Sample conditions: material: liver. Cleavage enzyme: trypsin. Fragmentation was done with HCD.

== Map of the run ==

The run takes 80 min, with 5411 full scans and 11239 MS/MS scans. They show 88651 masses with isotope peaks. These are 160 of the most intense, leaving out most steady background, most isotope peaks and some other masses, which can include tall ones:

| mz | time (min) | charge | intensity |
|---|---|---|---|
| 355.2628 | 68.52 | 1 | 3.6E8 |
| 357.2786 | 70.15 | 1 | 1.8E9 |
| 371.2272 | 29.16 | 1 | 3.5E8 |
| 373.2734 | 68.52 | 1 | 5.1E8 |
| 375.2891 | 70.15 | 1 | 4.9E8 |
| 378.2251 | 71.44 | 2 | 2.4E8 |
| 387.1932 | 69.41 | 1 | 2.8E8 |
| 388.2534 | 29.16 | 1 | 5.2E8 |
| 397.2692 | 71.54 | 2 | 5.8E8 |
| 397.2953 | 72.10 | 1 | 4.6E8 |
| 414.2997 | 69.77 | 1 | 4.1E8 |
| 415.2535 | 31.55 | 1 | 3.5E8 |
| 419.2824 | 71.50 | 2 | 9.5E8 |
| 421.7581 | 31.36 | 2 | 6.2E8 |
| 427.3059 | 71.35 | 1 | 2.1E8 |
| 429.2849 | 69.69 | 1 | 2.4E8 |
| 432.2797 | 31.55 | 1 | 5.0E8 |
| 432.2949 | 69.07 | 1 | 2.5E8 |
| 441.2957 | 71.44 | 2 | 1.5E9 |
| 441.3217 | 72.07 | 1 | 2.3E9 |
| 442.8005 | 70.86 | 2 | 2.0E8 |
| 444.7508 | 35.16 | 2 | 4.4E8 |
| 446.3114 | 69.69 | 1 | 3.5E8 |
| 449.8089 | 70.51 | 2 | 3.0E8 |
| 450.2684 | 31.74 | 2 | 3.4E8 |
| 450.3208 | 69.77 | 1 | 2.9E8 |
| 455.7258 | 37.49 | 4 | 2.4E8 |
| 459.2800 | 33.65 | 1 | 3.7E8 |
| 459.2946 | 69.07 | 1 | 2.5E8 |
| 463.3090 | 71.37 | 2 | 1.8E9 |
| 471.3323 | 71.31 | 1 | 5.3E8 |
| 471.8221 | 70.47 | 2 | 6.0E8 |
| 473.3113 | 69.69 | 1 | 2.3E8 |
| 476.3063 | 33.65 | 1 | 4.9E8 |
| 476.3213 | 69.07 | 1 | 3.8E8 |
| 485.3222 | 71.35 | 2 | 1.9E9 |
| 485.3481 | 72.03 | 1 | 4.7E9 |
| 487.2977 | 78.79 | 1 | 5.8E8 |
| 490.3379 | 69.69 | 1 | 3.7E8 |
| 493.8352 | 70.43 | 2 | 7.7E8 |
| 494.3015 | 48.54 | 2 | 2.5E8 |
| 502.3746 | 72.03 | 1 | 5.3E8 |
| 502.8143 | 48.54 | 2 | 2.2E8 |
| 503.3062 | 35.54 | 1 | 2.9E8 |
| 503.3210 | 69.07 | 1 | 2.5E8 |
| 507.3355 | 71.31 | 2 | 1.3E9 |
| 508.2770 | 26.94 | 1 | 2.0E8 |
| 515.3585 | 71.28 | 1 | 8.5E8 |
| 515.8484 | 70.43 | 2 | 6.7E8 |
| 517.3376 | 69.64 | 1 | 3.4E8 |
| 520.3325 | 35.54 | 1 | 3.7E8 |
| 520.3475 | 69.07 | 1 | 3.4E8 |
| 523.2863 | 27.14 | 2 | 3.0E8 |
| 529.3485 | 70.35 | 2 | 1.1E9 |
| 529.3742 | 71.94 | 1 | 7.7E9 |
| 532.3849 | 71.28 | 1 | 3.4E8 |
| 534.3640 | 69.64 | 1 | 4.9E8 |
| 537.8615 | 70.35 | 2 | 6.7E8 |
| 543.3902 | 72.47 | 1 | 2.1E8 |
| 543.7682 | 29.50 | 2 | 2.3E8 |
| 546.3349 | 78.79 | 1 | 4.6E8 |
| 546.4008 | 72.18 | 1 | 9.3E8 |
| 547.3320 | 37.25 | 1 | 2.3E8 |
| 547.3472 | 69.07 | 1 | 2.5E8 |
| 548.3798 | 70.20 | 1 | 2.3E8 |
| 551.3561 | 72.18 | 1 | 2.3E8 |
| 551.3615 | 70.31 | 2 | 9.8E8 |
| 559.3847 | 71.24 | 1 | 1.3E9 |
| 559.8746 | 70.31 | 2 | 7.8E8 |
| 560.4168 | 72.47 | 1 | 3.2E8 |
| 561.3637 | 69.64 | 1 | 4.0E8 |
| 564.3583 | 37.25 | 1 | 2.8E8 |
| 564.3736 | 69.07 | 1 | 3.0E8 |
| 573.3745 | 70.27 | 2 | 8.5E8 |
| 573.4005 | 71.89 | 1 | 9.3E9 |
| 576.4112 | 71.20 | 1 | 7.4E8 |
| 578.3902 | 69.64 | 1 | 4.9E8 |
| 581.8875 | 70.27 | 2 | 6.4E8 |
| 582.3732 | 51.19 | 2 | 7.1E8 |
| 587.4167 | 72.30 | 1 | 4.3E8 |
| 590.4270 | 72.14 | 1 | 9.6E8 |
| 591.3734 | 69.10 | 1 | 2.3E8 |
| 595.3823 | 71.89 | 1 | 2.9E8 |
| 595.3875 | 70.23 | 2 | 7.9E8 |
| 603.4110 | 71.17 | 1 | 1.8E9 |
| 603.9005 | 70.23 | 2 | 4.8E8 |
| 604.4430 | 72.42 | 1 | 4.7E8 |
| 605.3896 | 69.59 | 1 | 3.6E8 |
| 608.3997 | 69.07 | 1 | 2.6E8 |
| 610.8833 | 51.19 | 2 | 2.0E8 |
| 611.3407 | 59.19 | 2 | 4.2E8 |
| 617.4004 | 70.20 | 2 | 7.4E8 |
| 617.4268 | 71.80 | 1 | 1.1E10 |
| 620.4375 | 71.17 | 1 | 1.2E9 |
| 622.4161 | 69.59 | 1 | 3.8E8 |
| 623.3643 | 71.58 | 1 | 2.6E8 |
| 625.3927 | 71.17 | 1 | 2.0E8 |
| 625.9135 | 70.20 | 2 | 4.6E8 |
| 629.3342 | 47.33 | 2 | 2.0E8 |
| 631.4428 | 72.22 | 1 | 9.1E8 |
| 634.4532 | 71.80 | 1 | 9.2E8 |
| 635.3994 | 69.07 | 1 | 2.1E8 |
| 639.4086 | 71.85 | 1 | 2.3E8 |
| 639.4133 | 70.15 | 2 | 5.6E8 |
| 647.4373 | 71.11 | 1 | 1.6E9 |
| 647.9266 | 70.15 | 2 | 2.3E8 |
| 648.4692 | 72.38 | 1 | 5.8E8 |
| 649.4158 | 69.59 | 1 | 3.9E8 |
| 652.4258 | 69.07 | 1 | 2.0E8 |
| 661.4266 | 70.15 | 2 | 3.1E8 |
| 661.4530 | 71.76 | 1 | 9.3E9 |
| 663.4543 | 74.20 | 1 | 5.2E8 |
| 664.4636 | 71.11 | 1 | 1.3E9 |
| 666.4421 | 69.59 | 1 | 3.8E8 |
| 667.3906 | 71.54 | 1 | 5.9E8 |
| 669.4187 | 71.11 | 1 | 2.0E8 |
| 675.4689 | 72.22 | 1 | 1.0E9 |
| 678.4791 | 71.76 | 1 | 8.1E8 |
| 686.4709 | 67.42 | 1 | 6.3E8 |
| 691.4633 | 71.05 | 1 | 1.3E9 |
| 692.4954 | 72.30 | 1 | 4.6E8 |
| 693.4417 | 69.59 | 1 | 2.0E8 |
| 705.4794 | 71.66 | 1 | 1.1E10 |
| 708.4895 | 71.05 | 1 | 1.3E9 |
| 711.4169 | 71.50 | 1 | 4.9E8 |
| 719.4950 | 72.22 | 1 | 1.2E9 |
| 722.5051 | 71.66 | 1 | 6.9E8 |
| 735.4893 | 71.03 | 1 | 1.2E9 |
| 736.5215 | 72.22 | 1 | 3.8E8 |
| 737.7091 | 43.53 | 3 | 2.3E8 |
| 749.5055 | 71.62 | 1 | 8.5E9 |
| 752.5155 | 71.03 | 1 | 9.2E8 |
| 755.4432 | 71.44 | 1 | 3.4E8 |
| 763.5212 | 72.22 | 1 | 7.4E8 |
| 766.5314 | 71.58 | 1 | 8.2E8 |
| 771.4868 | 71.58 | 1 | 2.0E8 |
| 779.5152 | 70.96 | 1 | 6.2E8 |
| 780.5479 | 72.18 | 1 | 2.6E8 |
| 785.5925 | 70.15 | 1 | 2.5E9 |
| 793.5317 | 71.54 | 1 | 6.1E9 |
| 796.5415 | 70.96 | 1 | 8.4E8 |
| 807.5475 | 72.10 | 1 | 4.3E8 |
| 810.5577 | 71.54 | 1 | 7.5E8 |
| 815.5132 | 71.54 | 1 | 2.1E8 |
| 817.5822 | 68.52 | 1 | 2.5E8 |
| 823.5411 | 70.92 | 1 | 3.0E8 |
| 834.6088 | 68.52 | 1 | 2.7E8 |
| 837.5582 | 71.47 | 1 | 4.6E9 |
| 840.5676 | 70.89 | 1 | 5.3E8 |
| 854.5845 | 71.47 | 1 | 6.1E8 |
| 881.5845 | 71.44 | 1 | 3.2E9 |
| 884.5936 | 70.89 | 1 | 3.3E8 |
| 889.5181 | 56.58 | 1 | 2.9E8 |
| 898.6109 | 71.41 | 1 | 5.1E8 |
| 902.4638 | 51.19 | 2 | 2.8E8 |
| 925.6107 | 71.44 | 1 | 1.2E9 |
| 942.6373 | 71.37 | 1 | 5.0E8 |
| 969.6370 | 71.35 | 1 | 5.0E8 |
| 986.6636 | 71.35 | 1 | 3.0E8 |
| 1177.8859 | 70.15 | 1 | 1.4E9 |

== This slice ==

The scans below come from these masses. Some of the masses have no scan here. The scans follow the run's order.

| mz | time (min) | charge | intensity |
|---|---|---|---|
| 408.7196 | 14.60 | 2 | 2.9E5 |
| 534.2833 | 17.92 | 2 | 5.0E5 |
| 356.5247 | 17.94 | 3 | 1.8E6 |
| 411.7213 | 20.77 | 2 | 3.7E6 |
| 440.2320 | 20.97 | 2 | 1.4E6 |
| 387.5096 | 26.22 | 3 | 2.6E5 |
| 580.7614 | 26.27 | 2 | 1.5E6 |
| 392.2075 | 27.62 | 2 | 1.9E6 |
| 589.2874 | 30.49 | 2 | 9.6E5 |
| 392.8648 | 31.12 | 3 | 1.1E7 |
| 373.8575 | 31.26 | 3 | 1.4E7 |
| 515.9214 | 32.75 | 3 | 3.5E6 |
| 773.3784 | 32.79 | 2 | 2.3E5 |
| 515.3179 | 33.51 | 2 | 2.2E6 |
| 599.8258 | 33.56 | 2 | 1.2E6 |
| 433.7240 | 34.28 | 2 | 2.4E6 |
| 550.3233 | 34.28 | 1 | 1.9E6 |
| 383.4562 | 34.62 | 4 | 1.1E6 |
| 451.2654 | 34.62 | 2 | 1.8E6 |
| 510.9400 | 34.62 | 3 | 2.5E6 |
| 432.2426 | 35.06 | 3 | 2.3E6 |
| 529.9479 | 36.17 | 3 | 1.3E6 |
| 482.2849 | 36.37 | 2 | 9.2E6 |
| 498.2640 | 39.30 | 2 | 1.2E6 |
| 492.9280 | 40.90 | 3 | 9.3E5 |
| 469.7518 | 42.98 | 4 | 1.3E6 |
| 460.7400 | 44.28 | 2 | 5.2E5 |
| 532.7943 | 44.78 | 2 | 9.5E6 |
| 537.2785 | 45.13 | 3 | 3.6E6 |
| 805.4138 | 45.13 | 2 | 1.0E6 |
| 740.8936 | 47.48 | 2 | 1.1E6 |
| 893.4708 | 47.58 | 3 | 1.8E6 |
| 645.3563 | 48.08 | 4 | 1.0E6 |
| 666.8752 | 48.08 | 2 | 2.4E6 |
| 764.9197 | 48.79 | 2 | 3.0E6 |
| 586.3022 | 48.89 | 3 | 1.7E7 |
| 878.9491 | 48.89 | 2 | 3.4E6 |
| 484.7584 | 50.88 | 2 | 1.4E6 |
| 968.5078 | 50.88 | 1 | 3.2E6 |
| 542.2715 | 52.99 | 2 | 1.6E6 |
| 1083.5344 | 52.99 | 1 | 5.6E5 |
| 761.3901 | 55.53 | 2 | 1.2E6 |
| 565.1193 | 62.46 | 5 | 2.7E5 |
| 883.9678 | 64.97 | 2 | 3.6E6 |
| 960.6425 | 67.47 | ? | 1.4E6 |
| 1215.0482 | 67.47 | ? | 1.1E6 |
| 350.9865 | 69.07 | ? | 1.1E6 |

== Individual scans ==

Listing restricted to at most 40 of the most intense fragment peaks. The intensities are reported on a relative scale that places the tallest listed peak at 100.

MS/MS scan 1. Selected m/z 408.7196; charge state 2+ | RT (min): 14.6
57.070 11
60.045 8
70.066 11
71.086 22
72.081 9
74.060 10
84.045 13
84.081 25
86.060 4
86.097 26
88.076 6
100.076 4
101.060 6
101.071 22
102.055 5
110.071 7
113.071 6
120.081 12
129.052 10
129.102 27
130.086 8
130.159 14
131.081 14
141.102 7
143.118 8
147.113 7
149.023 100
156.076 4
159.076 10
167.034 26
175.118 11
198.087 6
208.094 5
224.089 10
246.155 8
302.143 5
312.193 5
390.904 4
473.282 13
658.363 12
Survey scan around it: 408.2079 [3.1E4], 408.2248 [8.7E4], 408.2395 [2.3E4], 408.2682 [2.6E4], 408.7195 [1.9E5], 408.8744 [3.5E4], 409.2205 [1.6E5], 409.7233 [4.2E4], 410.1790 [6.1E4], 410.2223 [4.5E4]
Identified fragments: 175.118 y1; 246.155 y2; 473.282 y4; 658.363 y6; 159.076 b2; 198.087 b3-H2O; 131.081 a2; 60.045 imm(S); 84.045 imm(Q-NH3); 86.097 imm(L/I); 101.071 imm(Q)
Peptide matches:
- ASGQNLAR | more likely than not

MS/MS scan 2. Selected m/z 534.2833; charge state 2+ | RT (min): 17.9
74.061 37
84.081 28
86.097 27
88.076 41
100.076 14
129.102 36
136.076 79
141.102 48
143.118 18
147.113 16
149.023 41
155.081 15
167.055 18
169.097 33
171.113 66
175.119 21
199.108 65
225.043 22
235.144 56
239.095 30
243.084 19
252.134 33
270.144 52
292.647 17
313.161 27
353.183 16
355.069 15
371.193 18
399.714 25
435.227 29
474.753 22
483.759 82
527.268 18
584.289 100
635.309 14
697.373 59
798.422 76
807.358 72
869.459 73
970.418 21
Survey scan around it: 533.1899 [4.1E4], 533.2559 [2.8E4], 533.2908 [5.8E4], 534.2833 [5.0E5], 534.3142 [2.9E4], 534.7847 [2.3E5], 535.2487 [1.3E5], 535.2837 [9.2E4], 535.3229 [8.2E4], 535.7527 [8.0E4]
Identified fragments: 175.119 y1; 527.268 y4; 584.289 y5; 292.647 y5++; 697.373 y6; 798.422 y7; 399.714 y7++; 869.459 y8; 483.759 y9++; 199.108 b2; 270.144 b3; 371.193 b4; 474.753 y9-H2O++; 252.134 b3-H2O; 353.183 b4-H2O; 74.061 a1; 171.113 a2; 141.102 internal-PA-CO; 169.097 internal-PA; 86.097 imm(L/I)
Peptide matches:
- TPATLGHNTR | almost certain

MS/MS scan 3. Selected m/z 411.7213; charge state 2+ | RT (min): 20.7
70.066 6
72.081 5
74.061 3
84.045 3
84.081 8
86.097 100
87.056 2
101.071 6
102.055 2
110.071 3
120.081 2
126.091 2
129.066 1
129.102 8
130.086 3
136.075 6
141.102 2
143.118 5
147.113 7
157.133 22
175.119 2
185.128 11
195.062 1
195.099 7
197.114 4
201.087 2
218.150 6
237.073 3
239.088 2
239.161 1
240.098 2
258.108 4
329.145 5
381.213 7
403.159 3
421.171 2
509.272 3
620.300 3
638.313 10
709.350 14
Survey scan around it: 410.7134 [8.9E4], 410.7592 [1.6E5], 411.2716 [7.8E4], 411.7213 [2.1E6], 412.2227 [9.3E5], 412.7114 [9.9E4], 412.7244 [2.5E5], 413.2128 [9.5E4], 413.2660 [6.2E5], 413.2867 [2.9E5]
Identified fragments: 147.113 y1; 218.150 y2; 381.213 y3; 509.272 y4; 638.313 y5; 709.350 y6; 185.128 b2; 129.102 y1-H2O; 130.086 y1-NH3; 620.300 y5-H2O; 157.133 a2; 201.087 internal-AE; 240.098 internal-EQ-H2O; 258.108 internal-EQ; 329.145 internal-AEQ; 403.159 internal-EQY-H2O; 421.171 internal-EQY; 84.045 imm(E-H2O); 84.081 imm(K-NH3); 86.097 imm(L/I); 101.071 imm(Q); 102.055 imm(E); 136.075 imm(Y)
Peptide matches:
- LAEQYAK | almost certain

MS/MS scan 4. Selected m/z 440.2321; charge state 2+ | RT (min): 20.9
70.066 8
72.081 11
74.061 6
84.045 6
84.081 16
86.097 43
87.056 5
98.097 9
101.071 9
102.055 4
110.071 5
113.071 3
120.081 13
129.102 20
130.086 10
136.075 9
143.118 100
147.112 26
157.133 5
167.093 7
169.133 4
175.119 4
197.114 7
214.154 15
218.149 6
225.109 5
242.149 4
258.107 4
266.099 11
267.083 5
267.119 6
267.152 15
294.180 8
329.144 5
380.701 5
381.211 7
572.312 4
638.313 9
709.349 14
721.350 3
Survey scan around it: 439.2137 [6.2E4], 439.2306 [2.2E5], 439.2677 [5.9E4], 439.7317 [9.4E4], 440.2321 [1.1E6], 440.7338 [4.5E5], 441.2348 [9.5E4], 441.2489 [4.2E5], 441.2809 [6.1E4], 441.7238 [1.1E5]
Against scan 3, the neutral mass is about 57.02 Da heavier. Shared peaks include that scan's y1, y2, y3, y5 and y6. Moved by the same mass: that scan's b2 to 242.149.
Identified fragments: 147.112 y1; 218.149 y2; 381.211 y3; 638.313 y5; 709.349 y6; 242.149 b2; 129.102 y1-H2O; 130.086 y1-NH3; 143.118 a1; 214.154 a2; 258.107 internal-EQ; 329.144 internal-AEQ; 84.045 imm(E-H2O); 84.081 imm(K-NH3); 86.097 imm(L/I); 101.071 imm(Q); 102.055 imm(E); 136.075 imm(Y)
Peptide matches:
- [+57.0215]-LAEQYAK | highly likely

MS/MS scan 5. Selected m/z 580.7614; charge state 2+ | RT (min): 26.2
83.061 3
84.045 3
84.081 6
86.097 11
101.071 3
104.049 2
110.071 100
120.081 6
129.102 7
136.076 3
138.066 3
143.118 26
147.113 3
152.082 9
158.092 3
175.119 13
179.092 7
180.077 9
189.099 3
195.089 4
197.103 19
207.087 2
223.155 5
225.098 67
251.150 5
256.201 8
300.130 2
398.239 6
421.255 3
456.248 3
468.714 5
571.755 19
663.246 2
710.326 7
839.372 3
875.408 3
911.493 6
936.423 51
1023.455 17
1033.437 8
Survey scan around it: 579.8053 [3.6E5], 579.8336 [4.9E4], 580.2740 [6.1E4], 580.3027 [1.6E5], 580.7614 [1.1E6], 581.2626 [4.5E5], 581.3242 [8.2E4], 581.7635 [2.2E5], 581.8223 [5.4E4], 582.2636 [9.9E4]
Identified fragments: 175.119 y1; 421.255 y3; 710.326 y5; 839.372 y6; 936.423 y7; 468.714 y7++; 1023.455 y8; 225.098 b2; 158.092 y1-NH3; 207.087 b2-H2O; 197.103 a2; 571.755 p-H2O++; 663.246 internal-PEC[+57.0215]EF; 84.045 imm(E-H2O); 110.071 imm(H); 120.081 imm(F)
Peptide matches:
- HSPEC[+57.0215]EFVR | almost certain

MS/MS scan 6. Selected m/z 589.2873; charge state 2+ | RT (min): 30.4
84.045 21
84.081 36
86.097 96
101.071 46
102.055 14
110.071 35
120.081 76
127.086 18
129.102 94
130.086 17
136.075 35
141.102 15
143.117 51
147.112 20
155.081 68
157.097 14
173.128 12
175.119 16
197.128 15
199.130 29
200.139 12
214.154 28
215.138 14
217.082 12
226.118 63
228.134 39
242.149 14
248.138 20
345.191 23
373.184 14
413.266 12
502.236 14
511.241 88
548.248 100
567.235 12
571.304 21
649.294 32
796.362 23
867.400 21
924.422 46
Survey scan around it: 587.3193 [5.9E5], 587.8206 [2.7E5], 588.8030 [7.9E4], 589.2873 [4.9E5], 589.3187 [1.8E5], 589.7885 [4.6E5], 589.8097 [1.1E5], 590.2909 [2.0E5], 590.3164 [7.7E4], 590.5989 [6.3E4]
Identified fragments: 147.112 y1; 548.248 y5; 649.294 y6; 796.362 y7; 867.400 y8; 924.422 y9; 511.241 y10++; 157.097 b2; 130.086 y1-NH3; 502.236 y10-H2O++; 129.102 a2; 127.086 internal-PG-CO; 155.081 internal-PG; 197.128 internal-VP; 226.118 internal-PGA; 373.184 internal-PGAF; 84.081 imm(K-NH3); 120.081 imm(F)
Peptide matches:
- GVPGAFTPGC[+57.0215]SK | almost certain

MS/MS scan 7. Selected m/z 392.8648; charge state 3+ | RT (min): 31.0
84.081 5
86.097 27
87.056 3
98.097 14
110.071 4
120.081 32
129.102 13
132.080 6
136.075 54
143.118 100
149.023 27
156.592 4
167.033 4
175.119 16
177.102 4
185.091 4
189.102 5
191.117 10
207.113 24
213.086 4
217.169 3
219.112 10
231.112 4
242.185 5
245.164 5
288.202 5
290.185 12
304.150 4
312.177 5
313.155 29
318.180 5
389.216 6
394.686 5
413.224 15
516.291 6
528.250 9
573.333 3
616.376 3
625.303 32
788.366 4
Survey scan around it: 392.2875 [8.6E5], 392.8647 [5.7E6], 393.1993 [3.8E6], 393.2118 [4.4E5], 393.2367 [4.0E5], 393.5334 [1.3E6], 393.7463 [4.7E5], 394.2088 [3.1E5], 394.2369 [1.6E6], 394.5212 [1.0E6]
Identified fragments: 175.119 y1; 312.177 y2; 156.592 y2++; 413.224 y3; 207.113 y3++; 528.250 y4; 625.303 y5; 313.155 y5++; 788.366 y6; 394.686 y6++; 318.180 b2; 389.216 b3; 304.150 y5-H2O++; 143.118 a1; 290.185 a2; 185.091 internal-PD-CO; 191.117 internal-FA-CO; 213.086 internal-PD; 219.112 internal-FA; 86.097 imm(L/I); 110.071 imm(H); 120.081 imm(F); 136.075 imm(Y)
Peptide matches:
- [+57.0215]-LFAYPDTHR | more likely than not

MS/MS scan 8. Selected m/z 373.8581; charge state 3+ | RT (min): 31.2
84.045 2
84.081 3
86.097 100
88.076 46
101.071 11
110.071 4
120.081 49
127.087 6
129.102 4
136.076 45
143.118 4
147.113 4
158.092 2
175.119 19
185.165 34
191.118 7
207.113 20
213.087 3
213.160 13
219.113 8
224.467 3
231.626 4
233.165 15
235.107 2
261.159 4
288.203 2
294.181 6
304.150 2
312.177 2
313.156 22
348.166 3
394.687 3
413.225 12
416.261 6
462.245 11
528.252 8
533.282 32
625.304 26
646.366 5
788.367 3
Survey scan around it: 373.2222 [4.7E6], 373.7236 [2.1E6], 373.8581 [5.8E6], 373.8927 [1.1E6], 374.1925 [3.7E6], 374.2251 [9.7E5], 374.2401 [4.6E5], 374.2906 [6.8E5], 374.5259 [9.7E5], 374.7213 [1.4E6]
Identified fragments: 175.119 y1; 312.177 y2; 413.225 y3; 207.113 y3++; 528.252 y4; 625.304 y5; 313.156 y5++; 788.367 y6; 394.687 y6++; 261.159 b2; 158.092 y1-NH3; 304.150 y5-H2O++; 233.165 a2; 191.118 internal-FA-CO; 213.087 internal-PD; 219.113 internal-FA; 235.107 internal-AY; 86.097 imm(L/I); 110.071 imm(H); 120.081 imm(F); 136.076 imm(Y)
Peptide matches:
- LFAYPDTHR | almost certain

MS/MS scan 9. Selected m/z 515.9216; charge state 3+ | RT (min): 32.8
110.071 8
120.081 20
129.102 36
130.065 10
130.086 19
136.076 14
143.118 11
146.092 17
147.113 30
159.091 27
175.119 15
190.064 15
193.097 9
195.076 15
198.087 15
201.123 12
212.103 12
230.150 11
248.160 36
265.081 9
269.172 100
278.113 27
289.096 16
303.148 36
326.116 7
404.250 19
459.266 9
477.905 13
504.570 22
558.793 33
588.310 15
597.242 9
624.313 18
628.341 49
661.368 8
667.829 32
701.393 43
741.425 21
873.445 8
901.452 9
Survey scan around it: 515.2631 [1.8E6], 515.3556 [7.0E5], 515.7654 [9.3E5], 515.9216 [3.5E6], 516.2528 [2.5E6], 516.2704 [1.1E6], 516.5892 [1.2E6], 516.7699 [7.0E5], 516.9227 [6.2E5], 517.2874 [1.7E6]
Identified fragments: 147.113 y1; 248.160 y2; 404.250 y4; 661.368 y6; 873.445 y8; 558.793 y10++; 624.313 y11++; 667.829 y12++; 477.905 y13+++; 212.103 b2; 129.102 y1-H2O; 130.086 y1-NH3; 230.150 y2-H2O; 195.076 b2-NH3; 159.091 imm(W)
Peptide matches:
- NPSMSRPDAWGVTK | almost certain

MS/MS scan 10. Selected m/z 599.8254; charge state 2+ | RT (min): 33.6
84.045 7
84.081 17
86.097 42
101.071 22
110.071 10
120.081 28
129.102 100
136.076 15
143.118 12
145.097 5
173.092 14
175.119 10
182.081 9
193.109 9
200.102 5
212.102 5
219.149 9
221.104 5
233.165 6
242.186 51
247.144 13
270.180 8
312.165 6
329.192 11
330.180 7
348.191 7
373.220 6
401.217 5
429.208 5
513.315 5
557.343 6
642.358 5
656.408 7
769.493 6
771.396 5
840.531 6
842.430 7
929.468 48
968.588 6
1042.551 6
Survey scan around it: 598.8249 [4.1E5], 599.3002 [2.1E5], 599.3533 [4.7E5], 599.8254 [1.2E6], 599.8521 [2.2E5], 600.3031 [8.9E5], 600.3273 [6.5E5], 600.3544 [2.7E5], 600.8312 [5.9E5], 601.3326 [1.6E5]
Identified fragments: 175.119 y1; 329.192 y3; 513.315 y5; 642.358 y6; 771.396 y7; 842.430 y8; 929.468 y9; 1042.551 y10; 270.180 b2; 312.165 y3-NH3; 129.102 a1; 242.186 a2; 84.045 imm(E-H2O); 86.097 imm(L/I)
Peptide matches:
- [+57.0215]-VISAEEALPGR | highly likely

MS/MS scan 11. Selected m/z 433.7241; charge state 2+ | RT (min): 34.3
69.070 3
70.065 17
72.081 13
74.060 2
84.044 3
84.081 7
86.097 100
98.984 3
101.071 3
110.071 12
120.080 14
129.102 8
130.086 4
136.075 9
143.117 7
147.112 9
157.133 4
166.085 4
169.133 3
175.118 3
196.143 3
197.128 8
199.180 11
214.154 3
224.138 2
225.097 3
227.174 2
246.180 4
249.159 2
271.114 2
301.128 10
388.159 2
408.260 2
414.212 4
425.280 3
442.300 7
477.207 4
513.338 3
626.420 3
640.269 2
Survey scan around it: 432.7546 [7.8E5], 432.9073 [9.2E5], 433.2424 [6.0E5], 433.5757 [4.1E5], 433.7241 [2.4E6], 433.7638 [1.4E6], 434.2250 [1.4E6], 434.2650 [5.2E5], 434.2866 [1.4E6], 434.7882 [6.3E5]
Identified fragments: none
Peptide matches: unassigned

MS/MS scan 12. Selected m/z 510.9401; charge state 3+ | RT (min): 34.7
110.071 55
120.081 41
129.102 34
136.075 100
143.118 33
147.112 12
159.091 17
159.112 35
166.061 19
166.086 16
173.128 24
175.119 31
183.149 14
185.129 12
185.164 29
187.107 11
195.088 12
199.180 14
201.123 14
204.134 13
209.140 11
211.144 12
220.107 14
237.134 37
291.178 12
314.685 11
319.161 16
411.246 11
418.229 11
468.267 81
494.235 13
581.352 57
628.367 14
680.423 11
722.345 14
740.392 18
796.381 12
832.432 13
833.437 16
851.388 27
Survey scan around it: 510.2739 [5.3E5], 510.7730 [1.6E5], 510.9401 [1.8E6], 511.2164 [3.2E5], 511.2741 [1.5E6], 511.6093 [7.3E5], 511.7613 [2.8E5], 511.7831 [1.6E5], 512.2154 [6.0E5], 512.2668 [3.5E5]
Identified fragments: 175.119 y1; 411.246 y3; 468.267 y4; 581.352 y5; 291.178 y5++; 680.423 y6; 237.134 b2; 494.235 b4; 722.345 b6; 851.388 b7; 209.140 a2; 110.071 imm(H)
Peptide matches:
- VHQEIDEVIGHVR | almost certain

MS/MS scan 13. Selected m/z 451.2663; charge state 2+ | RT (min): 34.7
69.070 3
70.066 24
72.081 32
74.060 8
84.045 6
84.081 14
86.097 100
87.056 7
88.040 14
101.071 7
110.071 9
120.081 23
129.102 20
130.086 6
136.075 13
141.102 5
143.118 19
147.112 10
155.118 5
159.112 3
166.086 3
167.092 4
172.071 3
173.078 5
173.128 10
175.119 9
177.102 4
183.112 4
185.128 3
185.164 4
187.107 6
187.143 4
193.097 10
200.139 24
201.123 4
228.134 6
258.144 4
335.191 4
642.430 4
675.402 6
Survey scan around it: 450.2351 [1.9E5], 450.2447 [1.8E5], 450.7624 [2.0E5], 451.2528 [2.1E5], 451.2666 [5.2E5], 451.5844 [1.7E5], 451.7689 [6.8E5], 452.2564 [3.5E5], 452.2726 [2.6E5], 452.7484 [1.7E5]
Identified fragments: none
Peptide matches: unknown

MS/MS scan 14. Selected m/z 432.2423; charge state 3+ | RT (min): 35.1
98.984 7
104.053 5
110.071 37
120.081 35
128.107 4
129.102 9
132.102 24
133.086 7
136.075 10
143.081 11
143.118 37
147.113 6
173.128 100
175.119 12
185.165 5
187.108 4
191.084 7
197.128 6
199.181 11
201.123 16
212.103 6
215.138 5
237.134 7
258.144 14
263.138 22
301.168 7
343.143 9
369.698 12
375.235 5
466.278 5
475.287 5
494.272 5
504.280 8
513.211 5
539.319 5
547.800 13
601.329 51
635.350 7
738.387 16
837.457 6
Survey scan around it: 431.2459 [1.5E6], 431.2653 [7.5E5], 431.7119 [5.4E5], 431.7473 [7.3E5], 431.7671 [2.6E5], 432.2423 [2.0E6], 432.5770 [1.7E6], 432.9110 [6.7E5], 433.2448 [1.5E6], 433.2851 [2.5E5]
Identified fragments: 175.119 y1; 375.235 y3; 504.280 y4; 601.329 y5; 301.168 y5++; 738.387 y6; 369.698 y6++; 837.457 y7; 547.800 y10++; 201.123 b2; 539.319 b6-H2O; 173.128 a2; 237.134 internal-VH; 258.144 internal-LSG; 110.071 imm(H)
Peptide matches:
- SLSGIVHPELSR | almost certain

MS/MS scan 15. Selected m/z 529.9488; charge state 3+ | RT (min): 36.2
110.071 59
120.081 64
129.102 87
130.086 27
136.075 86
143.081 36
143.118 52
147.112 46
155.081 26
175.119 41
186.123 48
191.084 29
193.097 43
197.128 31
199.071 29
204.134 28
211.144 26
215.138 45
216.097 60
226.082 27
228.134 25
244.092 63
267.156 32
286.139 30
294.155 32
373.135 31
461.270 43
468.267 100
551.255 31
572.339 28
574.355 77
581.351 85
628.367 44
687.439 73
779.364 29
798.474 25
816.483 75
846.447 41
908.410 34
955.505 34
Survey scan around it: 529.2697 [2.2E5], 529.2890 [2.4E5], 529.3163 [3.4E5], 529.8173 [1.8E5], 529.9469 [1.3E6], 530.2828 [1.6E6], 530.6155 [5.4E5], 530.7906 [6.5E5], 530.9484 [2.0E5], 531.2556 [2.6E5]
Identified fragments: 175.119 y1; 468.267 y4; 581.351 y5; 294.155 b2; 551.255 b4; 779.364 b6; 908.410 b7; 110.071 imm(H)
Peptide matches:
- VH[+57.0215]QEIDEVIGHVR | less likely
- [+57.0215]-VHQEIDEVIGHVR | less likely
Same sequence; the site is what is uncertain.

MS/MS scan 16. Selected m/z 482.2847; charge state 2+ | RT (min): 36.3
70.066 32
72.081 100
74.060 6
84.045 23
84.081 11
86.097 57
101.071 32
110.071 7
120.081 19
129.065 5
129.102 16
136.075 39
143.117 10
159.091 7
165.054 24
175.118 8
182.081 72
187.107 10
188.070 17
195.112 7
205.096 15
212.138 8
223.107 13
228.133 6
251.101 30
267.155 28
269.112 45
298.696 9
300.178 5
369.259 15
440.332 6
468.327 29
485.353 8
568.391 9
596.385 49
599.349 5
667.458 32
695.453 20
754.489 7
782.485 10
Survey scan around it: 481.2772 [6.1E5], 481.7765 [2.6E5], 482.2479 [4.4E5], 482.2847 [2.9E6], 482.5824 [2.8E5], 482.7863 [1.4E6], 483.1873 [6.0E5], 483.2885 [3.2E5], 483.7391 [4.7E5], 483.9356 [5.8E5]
Identified fragments: 182.081 y1; 269.112 y2; 369.259 b3; 468.327 b4; 596.385 b5; 298.696 b5++; 695.453 b6; 782.485 b7; 251.101 y2-H2O; 440.332 a4; 568.391 a5; 667.458 a6; 754.489 a7; 187.107 internal-VS; 228.133 internal-VQ; 72.081 imm(V); 84.045 imm(Q-NH3); 86.097 imm(L/I); 101.071 imm(Q); 136.075 imm(Y)
Peptide matches:
- RVLVQVSY | almost certain

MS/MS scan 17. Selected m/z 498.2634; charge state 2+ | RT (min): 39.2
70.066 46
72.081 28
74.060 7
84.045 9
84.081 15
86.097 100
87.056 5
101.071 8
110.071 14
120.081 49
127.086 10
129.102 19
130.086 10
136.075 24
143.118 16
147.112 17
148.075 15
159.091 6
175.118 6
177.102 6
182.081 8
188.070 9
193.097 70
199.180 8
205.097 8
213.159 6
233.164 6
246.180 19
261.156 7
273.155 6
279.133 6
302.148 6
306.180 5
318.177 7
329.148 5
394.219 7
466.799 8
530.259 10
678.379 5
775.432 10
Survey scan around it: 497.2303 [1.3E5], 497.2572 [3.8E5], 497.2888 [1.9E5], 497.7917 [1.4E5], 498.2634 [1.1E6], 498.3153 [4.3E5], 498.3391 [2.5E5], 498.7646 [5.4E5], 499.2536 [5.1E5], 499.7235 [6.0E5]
Identified fragments: 147.112 y1; 246.180 y2; 678.379 y6; 775.432 y7; 129.102 y1-H2O; 130.086 y1-NH3; 193.097 a1; 177.102 internal-GF-CO; 205.097 internal-GF; 302.148 internal-PGF; 530.259 internal-PGFID; 70.066 imm(P); 72.081 imm(V); 84.081 imm(K-NH3); 86.097 imm(L/I); 120.081 imm(F); 136.075 imm(Y)
Peptide matches:
- [+57.0215]-YPGFIDVK | more likely than not

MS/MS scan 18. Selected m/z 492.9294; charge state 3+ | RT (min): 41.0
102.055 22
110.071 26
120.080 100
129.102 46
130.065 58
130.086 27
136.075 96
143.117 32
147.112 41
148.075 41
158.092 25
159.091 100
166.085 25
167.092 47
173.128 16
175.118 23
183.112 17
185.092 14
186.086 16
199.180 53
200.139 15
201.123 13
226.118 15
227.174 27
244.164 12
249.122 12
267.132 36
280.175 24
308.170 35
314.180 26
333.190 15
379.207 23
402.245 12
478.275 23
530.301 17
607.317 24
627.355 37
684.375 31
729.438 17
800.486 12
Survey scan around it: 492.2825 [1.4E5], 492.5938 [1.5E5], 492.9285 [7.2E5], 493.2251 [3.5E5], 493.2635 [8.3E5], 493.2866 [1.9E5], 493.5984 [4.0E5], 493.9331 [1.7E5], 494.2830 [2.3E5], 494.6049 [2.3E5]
Identified fragments: 175.118 y1; 402.245 y3; 530.301 y4; 627.355 y5; 314.180 y5++; 684.375 y6; 308.170 b2; 379.207 b3; 478.275 b4; 607.317 b5; 158.092 y1-NH3; 167.092 a1; 280.175 a2; 102.055 imm(E); 110.071 imm(H); 159.091 imm(W)
Peptide matches:
- [+57.0215]-HLAVEWGPQNIR | about even
- H[+57.0215]LAVEWGPQNIR | less likely
Same sequence; the site is what is uncertain.

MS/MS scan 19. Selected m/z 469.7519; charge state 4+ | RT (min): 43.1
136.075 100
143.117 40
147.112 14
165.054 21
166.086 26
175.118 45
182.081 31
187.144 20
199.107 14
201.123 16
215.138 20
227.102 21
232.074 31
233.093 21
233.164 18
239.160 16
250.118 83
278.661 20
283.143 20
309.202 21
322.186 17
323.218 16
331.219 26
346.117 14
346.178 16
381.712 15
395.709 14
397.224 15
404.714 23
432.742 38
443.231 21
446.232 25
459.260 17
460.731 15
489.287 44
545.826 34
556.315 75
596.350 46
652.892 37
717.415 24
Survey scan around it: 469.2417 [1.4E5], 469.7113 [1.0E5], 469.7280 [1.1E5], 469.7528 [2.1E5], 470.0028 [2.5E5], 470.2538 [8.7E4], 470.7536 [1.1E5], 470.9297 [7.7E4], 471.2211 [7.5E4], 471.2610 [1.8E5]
Identified fragments: 175.118 y1; 331.219 y2; 397.224 y6++; 432.742 y7++; 489.287 y8++; 545.826 y9++; 596.350 y10++; 652.892 y11++; 717.415 y12++; 232.074 b2; 346.117 b3; 322.186 internal-IAH
Peptide matches:
- AC[+57.0215]NPELTLIAHLPDRR | almost certain

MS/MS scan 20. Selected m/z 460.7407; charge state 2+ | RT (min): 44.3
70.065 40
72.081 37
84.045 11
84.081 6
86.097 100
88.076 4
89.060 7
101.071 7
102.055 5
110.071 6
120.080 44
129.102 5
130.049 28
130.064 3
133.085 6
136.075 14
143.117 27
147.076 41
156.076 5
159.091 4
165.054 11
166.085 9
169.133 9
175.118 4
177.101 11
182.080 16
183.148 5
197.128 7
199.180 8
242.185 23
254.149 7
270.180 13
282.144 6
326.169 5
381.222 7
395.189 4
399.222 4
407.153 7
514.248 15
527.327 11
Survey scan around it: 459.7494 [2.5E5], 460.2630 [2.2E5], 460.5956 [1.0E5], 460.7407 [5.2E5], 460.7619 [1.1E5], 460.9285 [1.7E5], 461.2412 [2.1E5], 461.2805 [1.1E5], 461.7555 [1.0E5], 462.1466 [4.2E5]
Identified fragments: 147.076 y1; 270.180 b2; 399.222 b3; 514.248 b4; 130.049 y1-NH3; 143.117 a1; 242.185 a2; 72.081 imm(V); 84.045 imm(E-H2O); 86.097 imm(L/I); 101.071 imm(Q); 102.055 imm(E); 120.080 imm(F)
Peptide matches:
- [+57.0215]-LVEDFLQ | about even

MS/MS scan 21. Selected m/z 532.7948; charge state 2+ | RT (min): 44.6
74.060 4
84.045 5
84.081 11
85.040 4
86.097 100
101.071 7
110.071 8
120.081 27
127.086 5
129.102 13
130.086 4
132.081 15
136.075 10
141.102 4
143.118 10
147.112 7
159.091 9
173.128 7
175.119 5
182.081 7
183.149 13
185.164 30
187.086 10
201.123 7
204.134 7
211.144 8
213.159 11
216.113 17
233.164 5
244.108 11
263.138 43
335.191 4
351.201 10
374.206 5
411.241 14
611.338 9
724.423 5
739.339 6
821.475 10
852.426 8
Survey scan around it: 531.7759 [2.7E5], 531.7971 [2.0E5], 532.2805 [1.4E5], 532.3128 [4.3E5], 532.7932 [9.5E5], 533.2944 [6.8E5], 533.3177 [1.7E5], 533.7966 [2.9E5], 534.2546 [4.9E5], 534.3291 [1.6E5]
Identified fragments: 147.112 y1; 739.339 y5; 852.426 y6; 213.159 b2; 129.102 y1-H2O; 130.086 y1-NH3; 185.164 a2; 84.081 imm(K-NH3); 86.097 imm(L/I); 120.081 imm(F)
Peptide matches:
- LVLC[+57.0215]E[+57.0215]VFK | less likely

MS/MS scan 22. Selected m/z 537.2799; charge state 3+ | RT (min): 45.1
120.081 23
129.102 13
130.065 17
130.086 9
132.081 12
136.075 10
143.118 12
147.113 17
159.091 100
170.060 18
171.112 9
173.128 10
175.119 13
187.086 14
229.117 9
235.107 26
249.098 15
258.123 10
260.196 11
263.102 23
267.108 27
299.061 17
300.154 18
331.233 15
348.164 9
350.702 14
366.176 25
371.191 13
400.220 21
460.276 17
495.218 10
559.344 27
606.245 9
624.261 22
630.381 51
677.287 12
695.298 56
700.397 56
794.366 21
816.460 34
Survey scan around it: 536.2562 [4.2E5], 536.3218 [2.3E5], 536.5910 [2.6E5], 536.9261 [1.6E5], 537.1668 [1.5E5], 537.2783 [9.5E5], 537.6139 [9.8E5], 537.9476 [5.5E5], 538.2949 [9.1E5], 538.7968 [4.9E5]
Identified fragments: 147.113 y1; 260.196 y2; 331.233 y3; 460.276 y4; 559.344 y5; 630.381 y6; 816.460 y7; 267.108 b2; 366.176 b3; 495.218 b4; 624.261 b5; 695.298 b6; 794.366 b7; 129.102 y1-H2O; 130.086 y1-NH3; 400.220 y7-NH3++; 249.098 b2-H2O; 348.164 b3-H2O; 606.245 b5-H2O; 677.287 b6-H2O; 143.118 internal-AV-CO; 171.112 internal-AV; 229.117 internal-VE; 258.123 internal-WA; 300.154 internal-EAV; 371.191 internal-AVEA; 159.091 imm(W)
Peptide matches:
- EHVEEAVWAVEALK | almost certain

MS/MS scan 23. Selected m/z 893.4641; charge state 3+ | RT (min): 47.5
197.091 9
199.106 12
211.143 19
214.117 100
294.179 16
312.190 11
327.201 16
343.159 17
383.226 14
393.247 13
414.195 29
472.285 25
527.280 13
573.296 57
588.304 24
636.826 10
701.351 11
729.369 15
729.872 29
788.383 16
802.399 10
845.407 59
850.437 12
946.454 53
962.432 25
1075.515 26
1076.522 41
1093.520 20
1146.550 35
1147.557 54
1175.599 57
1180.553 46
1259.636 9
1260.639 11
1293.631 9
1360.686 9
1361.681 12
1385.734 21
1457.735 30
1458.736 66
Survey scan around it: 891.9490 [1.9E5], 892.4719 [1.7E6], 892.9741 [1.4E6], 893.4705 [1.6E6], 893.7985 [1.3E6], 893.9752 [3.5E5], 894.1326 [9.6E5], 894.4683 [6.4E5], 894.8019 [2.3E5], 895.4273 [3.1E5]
Identified fragments: 573.296 y5; 701.351 y6; 788.383 y7; 845.407 y8; 946.454 y9; 1093.520 y10; 1180.553 y11; 1293.631 y12; 214.117 b2; 343.159 b3; 414.195 b4; 527.280 b5; 850.437 b8; 1076.522 b10; 1175.599 b11; 588.304 b11++; 636.826 b12++; 1385.734 b13; 1075.515 y10-H2O; 199.106 internal-PT; 211.143 internal-PL
Peptide matches:
- [+57.0215]-VGEALVSHPEVPLISFTGSQPTAER | about even

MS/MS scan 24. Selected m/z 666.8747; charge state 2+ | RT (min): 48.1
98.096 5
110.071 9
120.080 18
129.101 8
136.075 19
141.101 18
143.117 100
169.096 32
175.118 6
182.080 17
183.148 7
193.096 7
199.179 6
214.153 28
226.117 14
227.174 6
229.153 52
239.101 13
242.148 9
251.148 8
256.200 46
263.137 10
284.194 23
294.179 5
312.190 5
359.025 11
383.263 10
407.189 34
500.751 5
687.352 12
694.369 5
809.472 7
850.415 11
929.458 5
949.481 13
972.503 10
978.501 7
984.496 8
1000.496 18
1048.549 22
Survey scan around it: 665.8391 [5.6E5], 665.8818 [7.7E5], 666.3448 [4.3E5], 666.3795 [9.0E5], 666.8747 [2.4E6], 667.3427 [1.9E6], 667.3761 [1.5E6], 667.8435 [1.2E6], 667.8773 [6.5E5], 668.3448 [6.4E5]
Identified fragments: 182.080 y1; 239.101 y2; 407.189 y4; 312.190 b3; 294.179 b3-H2O; 809.472 b8-H2O; 183.148 a2; 284.194 a3; 226.117 internal-PAG; 136.075 imm(Y)
Peptide matches:
- LPTITTVTVPAGY | more likely than not

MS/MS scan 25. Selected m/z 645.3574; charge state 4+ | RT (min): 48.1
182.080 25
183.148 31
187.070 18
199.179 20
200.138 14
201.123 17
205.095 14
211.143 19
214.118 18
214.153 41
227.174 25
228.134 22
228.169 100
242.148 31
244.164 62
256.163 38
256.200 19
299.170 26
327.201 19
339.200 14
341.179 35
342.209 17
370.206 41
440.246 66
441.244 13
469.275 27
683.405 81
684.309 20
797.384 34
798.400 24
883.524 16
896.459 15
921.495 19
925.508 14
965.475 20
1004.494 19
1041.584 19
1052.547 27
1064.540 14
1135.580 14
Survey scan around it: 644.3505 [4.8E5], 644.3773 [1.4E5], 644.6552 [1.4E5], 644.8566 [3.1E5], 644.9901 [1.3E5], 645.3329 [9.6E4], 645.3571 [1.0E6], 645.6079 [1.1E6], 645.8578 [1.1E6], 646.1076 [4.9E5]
Identified fragments: 244.164 y2; 683.405 y6; 342.209 y6++; 883.524 y8; 1041.584 y10; 256.163 b2; 1052.547 b9; 228.169 a2; 242.148 internal-ALG; 327.201 internal-VLN; 339.200 internal-PALG; 341.179 internal-PDK; 440.246 internal-VPDK
Peptide matches:
- [+57.0215]-VVLNDGHFIPALGFGTTVPDKVPK | less likely

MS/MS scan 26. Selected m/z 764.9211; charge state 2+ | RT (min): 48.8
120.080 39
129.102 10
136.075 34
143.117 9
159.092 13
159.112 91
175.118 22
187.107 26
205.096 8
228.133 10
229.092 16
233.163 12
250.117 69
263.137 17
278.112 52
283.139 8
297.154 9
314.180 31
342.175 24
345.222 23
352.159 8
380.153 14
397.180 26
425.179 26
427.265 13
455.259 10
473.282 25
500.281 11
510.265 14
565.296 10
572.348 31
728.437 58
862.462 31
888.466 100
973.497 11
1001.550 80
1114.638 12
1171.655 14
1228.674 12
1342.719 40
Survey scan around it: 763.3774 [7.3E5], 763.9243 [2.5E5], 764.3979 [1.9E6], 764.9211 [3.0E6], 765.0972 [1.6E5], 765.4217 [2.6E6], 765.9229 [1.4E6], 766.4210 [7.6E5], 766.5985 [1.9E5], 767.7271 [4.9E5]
Identified fragments: 175.118 y1; 345.222 y3; 473.282 y4; 572.348 y5; 728.437 y7; 888.466 y8; 1001.550 y9; 1114.638 y10; 1171.655 y11; 1228.674 y12; 1342.719 y14; 187.107 b2; 283.139 b4-H2O; 397.180 b6-H2O; 510.265 b7-H2O; 159.112 a2; 228.133 internal-VQ; 229.092 internal-GGGG
Peptide matches:
- SVGGGGLLC[+57.0215]GVVQGLR | highly likely

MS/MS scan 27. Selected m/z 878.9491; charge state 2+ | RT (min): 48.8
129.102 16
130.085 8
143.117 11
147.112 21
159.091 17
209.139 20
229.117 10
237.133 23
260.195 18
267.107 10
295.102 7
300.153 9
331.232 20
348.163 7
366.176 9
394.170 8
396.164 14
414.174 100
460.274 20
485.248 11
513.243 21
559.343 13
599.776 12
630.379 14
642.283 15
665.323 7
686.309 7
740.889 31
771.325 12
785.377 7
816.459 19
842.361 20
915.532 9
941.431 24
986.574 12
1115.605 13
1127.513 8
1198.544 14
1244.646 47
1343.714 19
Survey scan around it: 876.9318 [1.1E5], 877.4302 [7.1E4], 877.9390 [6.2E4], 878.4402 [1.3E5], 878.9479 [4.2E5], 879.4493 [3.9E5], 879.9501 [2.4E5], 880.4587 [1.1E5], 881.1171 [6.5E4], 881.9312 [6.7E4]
Against scan 22, the neutral mass is about 147.07 Da heavier. Shared peaks include scan 22's y1, y2, y3, y4, y5, y6 and y7. Shifted by that mass: that scan's b2 to 414.174 (b3 here), b3 to 513.243 (b4 here), b4 to 642.283 (b5 here), b5 to 771.325 (b6 here), b6 to 842.361 (b7 here).
Identified fragments: 147.112 y1; 260.195 y2; 331.232 y3; 460.274 y4; 559.343 y5; 630.379 y6; 816.459 y7; 915.532 y8; 1115.605 y10; 1244.646 y11; 1343.714 y12; 740.889 y13++; 414.174 b3; 513.243 b4; 642.283 b5; 771.325 b6; 842.361 b7; 941.431 b8; 1127.513 b9; 1198.544 b10; 599.776 b10++; 129.102 y1-H2O; 130.085 y1-NH3; 396.164 b3-H2O; 485.248 a4; 209.139 internal-HV-CO; 229.117 internal-VE; 237.133 internal-HV; 267.107 internal-EH; 300.153 internal-EAV; 348.163 internal-EHV-H2O; 366.176 internal-EHV; 159.091 imm(W)
Peptide matches:
- FEHVEEAVWAVEALK | almost certain

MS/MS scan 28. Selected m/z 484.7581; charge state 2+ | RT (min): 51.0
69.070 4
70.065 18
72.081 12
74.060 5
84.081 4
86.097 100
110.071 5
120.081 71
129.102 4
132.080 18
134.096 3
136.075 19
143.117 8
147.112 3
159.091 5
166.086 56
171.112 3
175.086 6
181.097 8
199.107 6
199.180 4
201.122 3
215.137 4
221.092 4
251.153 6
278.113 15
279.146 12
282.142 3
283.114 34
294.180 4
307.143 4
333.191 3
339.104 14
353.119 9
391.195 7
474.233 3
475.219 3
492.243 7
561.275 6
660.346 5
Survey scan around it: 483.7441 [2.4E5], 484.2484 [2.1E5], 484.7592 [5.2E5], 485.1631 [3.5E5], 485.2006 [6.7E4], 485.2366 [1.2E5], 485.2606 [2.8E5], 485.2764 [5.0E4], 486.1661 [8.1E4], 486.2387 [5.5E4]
Identified fragments: 166.086 y1; 278.113 b2; 391.195 b3; 492.243 b4; 474.233 b4-H2O; 475.219 b4-NH3; 171.112 internal-TP-CO; 181.097 internal-TP-H2O; 199.107 internal-TP; 215.137 internal-LT; 70.065 imm(P); 74.060 imm(T); 86.097 imm(L/I); 120.081 imm(F); 136.075 imm(Y)
Peptide matches:
- YNLTPTIF | highly likely

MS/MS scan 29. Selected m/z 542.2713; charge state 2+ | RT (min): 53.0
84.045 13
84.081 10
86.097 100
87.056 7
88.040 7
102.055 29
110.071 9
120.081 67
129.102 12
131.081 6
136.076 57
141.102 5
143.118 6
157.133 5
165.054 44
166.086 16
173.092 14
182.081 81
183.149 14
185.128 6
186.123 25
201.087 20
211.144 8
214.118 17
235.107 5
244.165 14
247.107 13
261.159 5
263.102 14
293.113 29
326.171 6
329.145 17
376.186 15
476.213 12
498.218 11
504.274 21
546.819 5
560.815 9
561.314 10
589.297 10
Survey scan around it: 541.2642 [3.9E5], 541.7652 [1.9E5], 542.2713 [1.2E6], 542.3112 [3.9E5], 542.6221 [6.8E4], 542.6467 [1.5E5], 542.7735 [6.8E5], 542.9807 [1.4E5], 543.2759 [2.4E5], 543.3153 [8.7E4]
Identified fragments: 182.081 y1; 214.118 b2; 329.145 b3; 476.213 b4; 589.297 b5; 293.113 y2-H2O; 87.056 a1; 186.123 a2; 157.133 internal-IA-CO; 173.092 internal-AE-CO; 185.128 internal-IA; 201.087 internal-AE; 235.107 internal-DF-CO; 261.159 internal-FL; 263.102 internal-DF; 376.186 internal-DFL; 84.045 imm(E-H2O); 86.097 imm(L/I); 88.040 imm(D); 102.055 imm(E); 120.081 imm(F); 136.076 imm(Y)
Peptide matches:
- NVDFLIAEY | almost certain

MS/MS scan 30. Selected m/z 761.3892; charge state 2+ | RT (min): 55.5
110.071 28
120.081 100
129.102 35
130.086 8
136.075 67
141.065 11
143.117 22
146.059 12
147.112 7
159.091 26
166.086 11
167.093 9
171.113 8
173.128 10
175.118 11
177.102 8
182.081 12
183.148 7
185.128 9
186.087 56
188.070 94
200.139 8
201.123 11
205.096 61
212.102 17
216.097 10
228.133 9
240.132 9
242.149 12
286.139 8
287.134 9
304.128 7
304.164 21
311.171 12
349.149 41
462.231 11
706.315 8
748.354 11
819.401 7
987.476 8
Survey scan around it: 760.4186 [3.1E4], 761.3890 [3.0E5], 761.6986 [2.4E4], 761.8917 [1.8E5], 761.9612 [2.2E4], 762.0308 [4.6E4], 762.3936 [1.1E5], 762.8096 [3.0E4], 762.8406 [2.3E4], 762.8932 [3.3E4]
Identified fragments: 205.096 y1; 304.164 y2; 186.087 b2; 349.149 b3; 462.231 b4; 748.354 b7; 287.134 internal-SQA; 136.075 imm(Y); 159.091 imm(W)
Peptide matches:
- ANYLSQALQAGTVW | highly likely

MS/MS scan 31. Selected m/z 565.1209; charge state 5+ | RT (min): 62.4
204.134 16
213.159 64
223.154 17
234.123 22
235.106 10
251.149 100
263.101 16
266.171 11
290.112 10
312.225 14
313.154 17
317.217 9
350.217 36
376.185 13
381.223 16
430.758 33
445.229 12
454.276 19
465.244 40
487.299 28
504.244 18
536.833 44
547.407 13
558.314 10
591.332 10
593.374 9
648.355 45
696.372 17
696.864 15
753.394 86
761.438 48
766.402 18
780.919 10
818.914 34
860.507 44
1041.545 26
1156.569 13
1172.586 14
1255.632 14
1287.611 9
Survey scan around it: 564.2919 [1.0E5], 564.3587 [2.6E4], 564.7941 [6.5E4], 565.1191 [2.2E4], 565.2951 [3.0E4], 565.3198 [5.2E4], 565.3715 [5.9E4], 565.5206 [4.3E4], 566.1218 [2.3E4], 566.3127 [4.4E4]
Identified fragments: 204.134 y2; 317.217 y3; 454.276 y4; 591.332 y5; 648.355 y6; 761.438 y7; 381.223 y7++; 860.507 y8; 430.758 y8++; 487.299 y9++; 536.833 y10++; 593.374 y11++; 251.149 b2; 350.217 b3; 465.244 b4; 696.372 b12++; 753.394 b13++; 818.914 b14++; 223.154 a2; 213.159 internal-IV; 312.225 internal-VIV; 445.229 internal-LGHH
Peptide matches:
- LHVDPENFRLLGNMIVIVLGHHLGK | almost certain

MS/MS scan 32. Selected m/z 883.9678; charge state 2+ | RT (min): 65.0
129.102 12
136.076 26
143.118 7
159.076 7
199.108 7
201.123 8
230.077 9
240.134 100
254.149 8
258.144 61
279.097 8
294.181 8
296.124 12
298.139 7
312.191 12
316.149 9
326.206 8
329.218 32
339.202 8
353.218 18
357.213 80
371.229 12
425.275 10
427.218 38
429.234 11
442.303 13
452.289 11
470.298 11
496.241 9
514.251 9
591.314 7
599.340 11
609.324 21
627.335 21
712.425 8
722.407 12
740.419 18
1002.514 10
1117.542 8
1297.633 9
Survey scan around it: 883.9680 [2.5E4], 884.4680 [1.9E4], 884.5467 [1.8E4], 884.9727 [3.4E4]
Identified fragments: 296.124 y2; 1297.633 y11; 159.076 b2; 258.144 b3; 357.213 b4; 470.298 b5; 279.097 y2-NH3; 240.134 b3-H2O; 339.202 b4-H2O; 452.289 b5-H2O; 329.218 a4; 442.303 a5; 199.108 internal-PT; 201.123 internal-TV; 230.077 internal-DN; 294.181 internal-IPT-H2O; 298.139 internal-LDS-H2O; 312.191 internal-IPT; 316.149 internal-LDS; 425.275 internal-IPTL; 427.218 internal-PTLD; 429.234 internal-LDSL; 514.251 internal-PTLDS; 627.335 internal-PTLDSL; 136.076 imm(Y)
Peptide matches:
- GTVVIPTLDSLLFDNY | more likely than not

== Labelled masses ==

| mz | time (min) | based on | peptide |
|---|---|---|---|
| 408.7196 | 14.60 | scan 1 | ASGQNLAR (uncertain) |
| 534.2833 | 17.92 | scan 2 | TPATLGHNTR |
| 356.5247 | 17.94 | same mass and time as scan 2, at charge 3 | TPATLGHNTR |
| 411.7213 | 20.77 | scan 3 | LAEQYAK |
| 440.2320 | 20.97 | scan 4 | [+57.0215]-LAEQYAK |
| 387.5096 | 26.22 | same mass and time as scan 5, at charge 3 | HSPEC[+57.0215]EFVR |
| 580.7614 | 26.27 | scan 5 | HSPEC[+57.0215]EFVR |
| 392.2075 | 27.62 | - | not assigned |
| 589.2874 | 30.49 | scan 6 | GVPGAFTPGC[+57.0215]SK |
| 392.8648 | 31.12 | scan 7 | [+57.0215]-LFAYPDTHR (uncertain) |
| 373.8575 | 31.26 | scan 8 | LFAYPDTHR |
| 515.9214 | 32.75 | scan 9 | NPSMSRPDAWGVTK |
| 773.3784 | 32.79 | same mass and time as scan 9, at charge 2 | NPSMSRPDAWGVTK |
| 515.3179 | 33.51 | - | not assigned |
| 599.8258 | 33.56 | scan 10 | [+57.0215]-VISAEEALPGR |
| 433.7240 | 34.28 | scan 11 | not assigned |
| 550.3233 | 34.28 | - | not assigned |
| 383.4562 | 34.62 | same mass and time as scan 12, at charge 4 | VHQEIDEVIGHVR |
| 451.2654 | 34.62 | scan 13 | not assigned |
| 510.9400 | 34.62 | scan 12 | VHQEIDEVIGHVR |
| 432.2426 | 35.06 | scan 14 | SLSGIVHPELSR |
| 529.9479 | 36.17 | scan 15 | VH[+57.0215]QEIDEVIGHVR (only a guess) |
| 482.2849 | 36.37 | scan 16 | RVLVQVSY |
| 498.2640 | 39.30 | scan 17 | [+57.0215]-YPGFIDVK (uncertain) |
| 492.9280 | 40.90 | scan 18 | [+57.0215]-HLAVEWGPQNIR (only a guess) |
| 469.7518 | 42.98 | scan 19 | AC[+57.0215]NPELTLIAHLPDRR |
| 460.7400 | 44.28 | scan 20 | [+57.0215]-LVEDFLQ (only a guess) |
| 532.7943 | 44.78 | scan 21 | LVLC[+57.0215]E[+57.0215]VFK (only a guess) |
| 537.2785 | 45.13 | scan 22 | EHVEEAVWAVEALK |
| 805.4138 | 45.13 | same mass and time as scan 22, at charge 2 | EHVEEAVWAVEALK |
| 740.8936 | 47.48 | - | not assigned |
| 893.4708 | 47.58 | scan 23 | [+57.0215]-VGEALVSHPEVPLISFTGSQPTAER (uncertain) |
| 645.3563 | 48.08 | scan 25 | [+57.0215]-VVLNDGHFIPALGFGTTVPDKVPK (only a guess) |
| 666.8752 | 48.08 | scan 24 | LPTITTVTVPAGY (uncertain) |
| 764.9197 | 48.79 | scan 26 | SVGGGGLLC[+57.0215]GVVQGLR |
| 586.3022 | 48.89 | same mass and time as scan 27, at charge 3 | FEHVEEAVWAVEALK |
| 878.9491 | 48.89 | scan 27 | FEHVEEAVWAVEALK |
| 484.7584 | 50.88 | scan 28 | YNLTPTIF |
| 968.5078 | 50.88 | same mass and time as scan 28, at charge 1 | YNLTPTIF |
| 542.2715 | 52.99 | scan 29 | NVDFLIAEY |
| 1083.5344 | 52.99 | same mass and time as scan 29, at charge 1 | NVDFLIAEY |
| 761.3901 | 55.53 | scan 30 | ANYLSQALQAGTVW |
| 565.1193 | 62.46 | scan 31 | LHVDPENFRLLGNMIVIVLGHHLGK |
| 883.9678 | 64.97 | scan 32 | GTVVIPTLDSLLFDNY (uncertain) |
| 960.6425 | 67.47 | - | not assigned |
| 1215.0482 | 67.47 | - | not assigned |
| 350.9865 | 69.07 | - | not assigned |